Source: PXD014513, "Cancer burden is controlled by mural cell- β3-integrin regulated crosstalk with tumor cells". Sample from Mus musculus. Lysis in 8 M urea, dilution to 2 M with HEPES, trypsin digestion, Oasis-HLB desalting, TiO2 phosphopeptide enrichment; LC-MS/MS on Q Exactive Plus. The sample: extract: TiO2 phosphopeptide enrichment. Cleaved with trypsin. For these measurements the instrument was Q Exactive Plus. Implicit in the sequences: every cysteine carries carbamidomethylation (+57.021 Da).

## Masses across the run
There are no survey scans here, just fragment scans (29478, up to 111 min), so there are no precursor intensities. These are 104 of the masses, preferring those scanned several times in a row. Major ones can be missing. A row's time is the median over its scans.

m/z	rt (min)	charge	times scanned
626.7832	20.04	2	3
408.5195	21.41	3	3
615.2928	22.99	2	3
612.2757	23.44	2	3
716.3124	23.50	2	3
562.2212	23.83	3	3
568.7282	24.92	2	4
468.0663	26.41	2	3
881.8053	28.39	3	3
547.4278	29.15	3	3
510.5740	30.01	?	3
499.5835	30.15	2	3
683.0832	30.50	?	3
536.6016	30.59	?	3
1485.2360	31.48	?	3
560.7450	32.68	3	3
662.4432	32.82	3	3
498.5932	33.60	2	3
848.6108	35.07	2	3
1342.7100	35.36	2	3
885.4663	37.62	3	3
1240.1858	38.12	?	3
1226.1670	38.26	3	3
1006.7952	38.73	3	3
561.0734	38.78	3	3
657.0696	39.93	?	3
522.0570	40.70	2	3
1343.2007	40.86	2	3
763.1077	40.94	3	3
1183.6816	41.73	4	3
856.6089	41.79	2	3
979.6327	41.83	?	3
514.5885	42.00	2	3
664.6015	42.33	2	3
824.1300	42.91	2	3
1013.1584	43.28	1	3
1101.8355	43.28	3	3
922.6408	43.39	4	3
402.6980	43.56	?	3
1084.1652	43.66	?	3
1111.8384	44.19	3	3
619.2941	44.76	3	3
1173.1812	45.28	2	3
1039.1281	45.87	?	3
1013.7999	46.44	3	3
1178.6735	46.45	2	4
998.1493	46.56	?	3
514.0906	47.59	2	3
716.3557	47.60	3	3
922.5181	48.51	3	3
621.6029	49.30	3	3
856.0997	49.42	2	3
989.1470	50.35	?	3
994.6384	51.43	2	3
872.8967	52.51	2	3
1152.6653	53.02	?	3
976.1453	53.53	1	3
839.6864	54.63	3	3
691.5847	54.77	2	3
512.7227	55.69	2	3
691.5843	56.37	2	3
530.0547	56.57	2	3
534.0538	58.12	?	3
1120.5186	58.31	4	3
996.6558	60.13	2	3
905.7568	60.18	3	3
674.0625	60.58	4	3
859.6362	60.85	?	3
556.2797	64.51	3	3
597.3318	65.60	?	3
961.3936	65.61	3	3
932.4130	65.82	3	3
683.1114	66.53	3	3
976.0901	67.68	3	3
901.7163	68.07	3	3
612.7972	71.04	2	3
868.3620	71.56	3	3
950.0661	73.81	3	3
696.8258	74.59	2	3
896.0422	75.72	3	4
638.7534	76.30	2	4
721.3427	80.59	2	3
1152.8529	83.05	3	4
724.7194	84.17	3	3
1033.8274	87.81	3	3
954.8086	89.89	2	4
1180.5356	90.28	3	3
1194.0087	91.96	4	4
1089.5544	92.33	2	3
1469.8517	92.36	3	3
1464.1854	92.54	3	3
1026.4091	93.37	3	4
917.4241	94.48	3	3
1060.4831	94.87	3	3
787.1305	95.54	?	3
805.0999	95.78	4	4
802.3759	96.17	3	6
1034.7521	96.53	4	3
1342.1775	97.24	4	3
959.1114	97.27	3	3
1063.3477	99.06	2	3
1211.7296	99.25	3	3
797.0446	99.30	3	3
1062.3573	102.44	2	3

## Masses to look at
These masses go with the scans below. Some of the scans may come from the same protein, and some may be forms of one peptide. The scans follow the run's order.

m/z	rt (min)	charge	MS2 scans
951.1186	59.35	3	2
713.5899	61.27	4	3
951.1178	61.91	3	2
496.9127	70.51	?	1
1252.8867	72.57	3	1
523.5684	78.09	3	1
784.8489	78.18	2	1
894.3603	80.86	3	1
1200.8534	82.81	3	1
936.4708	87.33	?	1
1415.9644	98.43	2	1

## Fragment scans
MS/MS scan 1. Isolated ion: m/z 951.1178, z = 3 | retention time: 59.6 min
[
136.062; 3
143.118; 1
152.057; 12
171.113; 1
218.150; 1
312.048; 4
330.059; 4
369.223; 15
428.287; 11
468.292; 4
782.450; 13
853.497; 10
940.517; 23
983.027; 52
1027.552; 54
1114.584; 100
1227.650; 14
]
Assignment: AVSS[+79.9663]PPTS[+79.9663]PRPGSAATISSSASNIVPPR
Assignment confidence: about even, 60%
Could also be: AVS[+79.9663]SPPTS[+79.9663]PRPGSAATISSSASNIVPPR [less likely, 20%]; AVS[+79.9663]S[+79.9663]PPTSPRPGSAATISSSASNIVPPR [less likely, 5%]; anything else [less likely, 15%]
Marked peaks, assuming the first: y3 = 369.223, y4 = 468.292, y7 = 782.450, y9 = 940.517, y10 = 1027.552, y11 = 1114.584, y20^2 = 983.027, b2 = 171.113, a2 = 143.118

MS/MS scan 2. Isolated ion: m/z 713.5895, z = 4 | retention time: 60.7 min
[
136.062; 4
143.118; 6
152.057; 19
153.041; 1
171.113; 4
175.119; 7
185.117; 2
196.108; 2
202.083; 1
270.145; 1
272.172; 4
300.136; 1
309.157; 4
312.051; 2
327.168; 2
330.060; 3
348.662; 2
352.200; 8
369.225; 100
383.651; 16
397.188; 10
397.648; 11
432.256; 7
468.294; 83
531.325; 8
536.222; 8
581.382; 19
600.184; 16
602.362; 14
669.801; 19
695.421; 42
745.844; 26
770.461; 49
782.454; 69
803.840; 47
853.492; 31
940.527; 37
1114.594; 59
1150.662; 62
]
Assignment: AVSS[+79.9663]PPTS[+79.9663]PRPGSAATISSSASNIVPPR
Assignment confidence: less likely, 35%
Could also be: AVSS[+79.9663]PPTSPRPGS[+79.9663]AATISSSASNIVPPR [less likely, 10%]; AVS[+79.9663]SPPTS[+79.9663]PRPGSAATISSSASNIVPPR [less likely, 10%]; AVSSPPTS[+79.9663]PRPGS[+79.9663]AATISSSASNIVPPR [less likely, 5%]; anything else [about even, 40%]
Marked peaks, assuming the first: y1 = 175.119, y2 = 272.172, y3 = 369.225, y3^2 = 185.117, y4 = 468.294, y5 = 581.382, y6 = 695.421, y7 = 782.454, y8 = 853.492, y9 = 940.527, y11 = 1114.594, b2 = 171.113, y3-NH3 = 352.200, b4-H3PO4 = 327.168, b16-H2O^2 = 803.840, a2 = 143.118, int SN = 202.083

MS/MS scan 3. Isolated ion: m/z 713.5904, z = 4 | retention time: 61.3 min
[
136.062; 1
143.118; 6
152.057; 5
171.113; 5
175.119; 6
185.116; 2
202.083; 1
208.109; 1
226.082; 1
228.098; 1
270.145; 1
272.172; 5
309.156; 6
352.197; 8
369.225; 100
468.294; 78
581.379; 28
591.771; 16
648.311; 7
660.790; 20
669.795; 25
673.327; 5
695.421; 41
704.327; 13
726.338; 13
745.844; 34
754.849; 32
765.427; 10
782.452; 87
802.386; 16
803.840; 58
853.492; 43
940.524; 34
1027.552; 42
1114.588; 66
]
Assignment: AVSS[+79.9663]PPTS[+79.9663]PRPGSAATISSSASNIVPPR
Assignment confidence: less likely, 35%
Could also be: AVS[+79.9663]S[+79.9663]PPTSPRPGSAATISSSASNIVPPR [less likely, 10%]; AVSS[+79.9663]PPTSPRPGS[+79.9663]AATISSSASNIVPPR [less likely, 10%]; AVS[+79.9663]SPPTS[+79.9663]PRPGSAATISSSASNIVPPR [less likely, 10%]; anything else [less likely, 35%]
Marked peaks, assuming the first: y1 = 175.119, y2 = 272.172, y3 = 369.225, y3^2 = 185.116, y4 = 468.294, y5 = 581.379, y6 = 695.421, y7 = 782.452, y8 = 853.492, y9 = 940.524, y10 = 1027.552, y11 = 1114.588, b2 = 171.113, y3-NH3 = 352.197, y7-NH3 = 765.427, b16-H2O^2 = 803.840, a2 = 143.118, int SN = 202.083

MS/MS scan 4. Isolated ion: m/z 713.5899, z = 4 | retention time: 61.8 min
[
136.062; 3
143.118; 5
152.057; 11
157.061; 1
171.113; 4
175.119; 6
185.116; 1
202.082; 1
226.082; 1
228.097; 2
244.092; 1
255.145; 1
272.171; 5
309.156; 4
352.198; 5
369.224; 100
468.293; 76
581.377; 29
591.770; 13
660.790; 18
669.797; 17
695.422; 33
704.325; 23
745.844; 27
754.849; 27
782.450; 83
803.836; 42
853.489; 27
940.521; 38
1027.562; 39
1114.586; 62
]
Assignment: AVSS[+79.9663]PPTS[+79.9663]PRPGSAATISSSASNIVPPR
Assignment confidence: less likely, 35%
Could also be: AVS[+79.9663]S[+79.9663]PPTSPRPGSAATISSSASNIVPPR [less likely, 10%]; AVSS[+79.9663]PPTSPRPGS[+79.9663]AATISSSASNIVPPR [less likely, 10%]; AVS[+79.9663]SPPTS[+79.9663]PRPGSAATISSSASNIVPPR [less likely, 10%]; anything else [less likely, 35%]
Marked peaks, assuming the first: y1 = 175.119, y2 = 272.171, y3 = 369.224, y3^2 = 185.116, y4 = 468.293, y5 = 581.377, y6 = 695.422, y7 = 782.450, y8 = 853.489, y9 = 940.521, y10 = 1027.562, y11 = 1114.586, b2 = 171.113, y2-NH3 = 255.145, y3-NH3 = 352.198, b16-H2O^2 = 803.836, a2 = 143.118, int SN = 202.082

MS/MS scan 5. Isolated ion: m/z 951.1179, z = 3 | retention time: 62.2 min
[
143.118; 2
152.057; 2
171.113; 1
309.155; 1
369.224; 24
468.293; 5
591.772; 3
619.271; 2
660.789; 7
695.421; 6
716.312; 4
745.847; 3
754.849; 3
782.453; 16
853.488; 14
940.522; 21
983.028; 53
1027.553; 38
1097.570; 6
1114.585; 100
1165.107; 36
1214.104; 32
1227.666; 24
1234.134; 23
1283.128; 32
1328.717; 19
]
Assignment: AVSS[+79.9663]PPTS[+79.9663]PRPGSAATISSSASNIVPPR
Assignment confidence: more likely than not, 75%
Could also be: AVS[+79.9663]SPPTS[+79.9663]PRPGSAATISSSASNIVPPR [less likely, 15%]; anything else [less likely, 10%]
Marked peaks, assuming the first: y3 = 369.224, y4 = 468.293, y6 = 695.421, y7 = 782.453, y8 = 853.488, y9 = 940.522, y10 = 1027.553, y11 = 1114.585, y12 = 1227.666, y13 = 1328.717, y20^2 = 983.028, y24^2 = 1214.104, b2 = 171.113, y24-H3PO4^2 = 1165.107, a2 = 143.118, int PPTS[+79.9663]PR = 716.312

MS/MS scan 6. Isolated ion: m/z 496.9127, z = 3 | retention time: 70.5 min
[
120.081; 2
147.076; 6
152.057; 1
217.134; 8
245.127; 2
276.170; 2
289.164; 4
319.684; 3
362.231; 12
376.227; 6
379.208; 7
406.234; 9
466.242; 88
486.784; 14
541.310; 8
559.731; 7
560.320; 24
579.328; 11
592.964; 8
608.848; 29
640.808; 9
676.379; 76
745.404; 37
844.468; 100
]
Assignment: SSPFKVS[+79.9663]PLSFGR
Assignment confidence: highly likely, 95%
Marked peaks: y3 = 379.208, y4 = 466.242, y5 = 579.328, y6 = 676.379, y7-H3PO4 = 745.404, y8-H3PO4 = 844.468, y9-H3PO4^2 = 486.784, y10-H3PO4^2 = 560.320, y11-H3PO4^2 = 608.848, a2 = 147.076, int PF-CO = 217.134, int PF = 245.127, int FK = 276.170, immonium F = 120.081

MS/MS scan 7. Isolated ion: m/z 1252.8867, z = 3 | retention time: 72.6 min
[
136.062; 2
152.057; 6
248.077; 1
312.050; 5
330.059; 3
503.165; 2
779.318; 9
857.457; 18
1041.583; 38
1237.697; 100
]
Assignment: RGNNS[+79.9663]AVGS[+79.9663]NADLTIEEDEEEEPVALQQAQQVR
Assignment confidence: about even, 40%
Could also be: RGNNS[+79.9663]AVGSNADLT[+79.9663]IEEDEEEEPVALQQAQQVR [less likely, 15%]; anything else [about even, 45%]
Marked peaks, assuming the first: y7 = 857.457, y9 = 1041.583, y11 = 1237.697, b7 = 779.318, int EEDE = 503.165

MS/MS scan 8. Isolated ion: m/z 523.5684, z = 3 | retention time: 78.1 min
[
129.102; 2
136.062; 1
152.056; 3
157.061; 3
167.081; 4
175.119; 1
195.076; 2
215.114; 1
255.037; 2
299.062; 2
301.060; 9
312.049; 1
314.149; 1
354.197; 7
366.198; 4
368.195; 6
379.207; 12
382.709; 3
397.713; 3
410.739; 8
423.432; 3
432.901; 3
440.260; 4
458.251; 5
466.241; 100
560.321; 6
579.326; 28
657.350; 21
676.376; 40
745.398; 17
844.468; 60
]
Compared with scan 6, the neutral mass is about 79.97 Da heavier. Shared peaks include scan 6's y3, y4, y5 and y6.
Assignment: SS[+79.9663]PFKVS[+79.9663]PLSFGR
Assignment confidence: more likely than not, 70%
Could also be: S[+79.9663]SPFKVS[+79.9663]PLSFGR [less likely, 25%]
Marked peaks, assuming the first: y1 = 175.119, y3 = 379.207, y4 = 466.241, y5 = 579.326, y6 = 676.376, b2 = 255.037, y2-NH3 = 215.114, y7-H3PO4 = 745.398, y8-H3PO4 = 844.468, y10-H3PO4^2 = 560.321, b2-H3PO4 = 157.061

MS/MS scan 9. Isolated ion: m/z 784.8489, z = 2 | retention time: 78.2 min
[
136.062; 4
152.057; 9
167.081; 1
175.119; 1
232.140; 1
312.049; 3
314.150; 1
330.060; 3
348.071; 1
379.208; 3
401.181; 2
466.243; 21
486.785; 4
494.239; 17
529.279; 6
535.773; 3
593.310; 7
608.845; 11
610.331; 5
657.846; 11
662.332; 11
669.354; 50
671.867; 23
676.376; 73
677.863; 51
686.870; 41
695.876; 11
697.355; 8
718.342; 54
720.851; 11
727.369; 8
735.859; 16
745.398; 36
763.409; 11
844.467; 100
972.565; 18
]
Compared with scan 6, the neutral mass is about 79.97 Da heavier. Shared peaks include scan 6's y3, y4 and y6.
Assignment: SS[+79.9663]PFKVS[+79.9663]PLSFGR
Assignment confidence: more likely than not, 70%
Could also be: S[+79.9663]SPFKVS[+79.9663]PLSFGR [less likely, 30%]
Marked peaks, assuming the first: y1 = 175.119, y2 = 232.140, y3 = 379.208, y4 = 466.243, y6 = 676.376, y9^2 = 535.773, y7-H3PO4 = 745.398, y8-H3PO4 = 844.467, y9-H3PO4 = 972.565, y9-H3PO4^2 = 486.785, y11-H3PO4^2 = 608.845, b4-H3PO4 = 401.181, b5-H3PO4 = 529.279, parent-H3PO4^2 = 735.859

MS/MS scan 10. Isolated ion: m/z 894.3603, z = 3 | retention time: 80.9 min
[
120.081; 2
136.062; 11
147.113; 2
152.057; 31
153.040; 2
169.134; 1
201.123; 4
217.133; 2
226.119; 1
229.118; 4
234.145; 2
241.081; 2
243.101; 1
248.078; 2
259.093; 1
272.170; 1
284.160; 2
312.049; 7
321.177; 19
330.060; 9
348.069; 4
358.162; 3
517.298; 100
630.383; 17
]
Assignment: VEEEDTGDPFGFDS[+79.9663]DDESLPVSSK
Assignment confidence: about even, 50%
Could also be: VEEEDTGDPFGFDSDDES[+79.9663]LPVSSK [less likely, 25%]; VEEEDT[+79.9663]GDPFGFDSDDESLPVSSK [less likely, 10%]
Marked peaks, assuming the first: y1 = 147.113, y2 = 234.145, y3 = 321.177, y5 = 517.298, y6 = 630.383, b2 = 229.118, b3 = 358.162, a2 = 201.123, int EE-H2O = 241.081, int EE = 259.093, int PVS = 284.160, immonium F = 120.081

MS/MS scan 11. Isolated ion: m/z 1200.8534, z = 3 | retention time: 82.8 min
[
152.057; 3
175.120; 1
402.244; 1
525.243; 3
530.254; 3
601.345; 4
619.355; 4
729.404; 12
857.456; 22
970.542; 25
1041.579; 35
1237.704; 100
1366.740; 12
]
Assignment: GNNS[+79.9663]AVGS[+79.9663]NADLTIEEDEEEEPVALQQAQQVR
Assignment confidence: about even, 50%
Could also be: GNNS[+79.9663]AVGSNADLT[+79.9663]IEEDEEEEPVALQQAQQVR [less likely, 25%]; GNNSAVGS[+79.9663]NADLT[+79.9663]IEEDEEEEPVALQQAQQVR [less likely, 10%]
Marked peaks, assuming the first: y1 = 175.120, y3 = 402.244, y5 = 601.345, y6 = 729.404, y7 = 857.456, y8 = 970.542, y9 = 1041.579, y11 = 1237.704, y11^2 = 619.355, y12 = 1366.740, b6-H3PO4 = 525.243

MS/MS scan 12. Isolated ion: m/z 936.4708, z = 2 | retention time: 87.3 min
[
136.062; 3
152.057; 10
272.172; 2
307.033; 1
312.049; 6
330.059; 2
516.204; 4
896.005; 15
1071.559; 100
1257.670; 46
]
Assignment: [+42.0106]-ASGGSGGVSVPALWSEVNR
Assignment confidence: about even, 55%
Could also be: anything else [about even, 45%]
Marked peaks: y9 = 1071.559, y11 = 1257.670, b7 = 516.204

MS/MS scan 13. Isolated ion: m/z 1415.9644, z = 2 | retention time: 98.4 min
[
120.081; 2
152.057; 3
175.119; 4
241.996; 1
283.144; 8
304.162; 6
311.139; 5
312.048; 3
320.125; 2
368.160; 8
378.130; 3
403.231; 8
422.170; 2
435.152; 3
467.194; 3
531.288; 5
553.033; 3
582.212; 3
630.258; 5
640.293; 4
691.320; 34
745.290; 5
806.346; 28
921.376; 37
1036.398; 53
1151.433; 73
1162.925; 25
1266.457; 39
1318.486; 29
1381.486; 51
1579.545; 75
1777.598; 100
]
Assignment: YFGFDDLS[+79.9663]ES[+79.9663]EDDDDDDCQVER
Assignment confidence: almost certain, 99%
Marked peaks: y1 = 175.119, y2 = 304.162, y3 = 403.231, y4 = 531.288, y5 = 691.320, y6 = 806.346, y7 = 921.376, y8 = 1036.398, y9 = 1151.433, y10 = 1266.457, y11 = 1381.486, b2 = 311.139, b3 = 368.160, b5 = 630.258, b6 = 745.290, y13-H3PO4 = 1579.545, a2 = 283.144, int GFD = 320.125, int FDD = 378.130, int GFDD = 435.152, int FGFD = 467.194, immonium F = 120.081

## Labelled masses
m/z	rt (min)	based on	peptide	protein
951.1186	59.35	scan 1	AVSS[+79.9663]PPTS[+79.9663]PRPGSAATISSSASNIVPPR (site uncertain)	Srp72
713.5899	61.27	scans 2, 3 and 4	AVSS[+79.9663]PPTS[+79.9663]PRPGSAATISSSASNIVPPR (only a guess)	Srp72, if the peptide is right
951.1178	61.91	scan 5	AVSS[+79.9663]PPTS[+79.9663]PRPGSAATISSSASNIVPPR (site uncertain)	Srp72
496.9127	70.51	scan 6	SSPFKVS[+79.9663]PLSFGR	Cavin2
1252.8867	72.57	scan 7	RGNNS[+79.9663]AVGS[+79.9663]NADLTIEEDEEEEPVALQQAQQVR (only a guess)	Cavin2, if the peptide is right
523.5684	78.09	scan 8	SS[+79.9663]PFKVS[+79.9663]PLSFGR (site uncertain)	Cavin2
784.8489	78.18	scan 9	SS[+79.9663]PFKVS[+79.9663]PLSFGR (site uncertain)	Cavin2
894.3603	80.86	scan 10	VEEEDTGDPFGFDS[+79.9663]DDESLPVSSK (site uncertain)	Wapl
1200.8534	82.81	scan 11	GNNS[+79.9663]AVGS[+79.9663]NADLTIEEDEEEEPVALQQAQQVR (site uncertain)	Cavin2
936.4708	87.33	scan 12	[+42.0106]-ASGGSGGVSVPALWSEVNR (uncertain)	Srp72, if the peptide is right
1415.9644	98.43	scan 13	YFGFDDLS[+79.9663]ES[+79.9663]EDDDDDDCQVER	Wapl

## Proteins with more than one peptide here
- Scans 6, 8, 9 and 11: 2 peptides of Caveolae-associated protein 2 (Cavin2, Q63918). These scans cover residues 287-299 and 356-387 of its 418 residues. Scan 7 may belong here too.
- Scans 10 and 13: 2 peptides of Wings apart-like protein homolog (Wapl, Q65Z40). These scans cover residues 64-87 and 461-482 of its 1200 residues.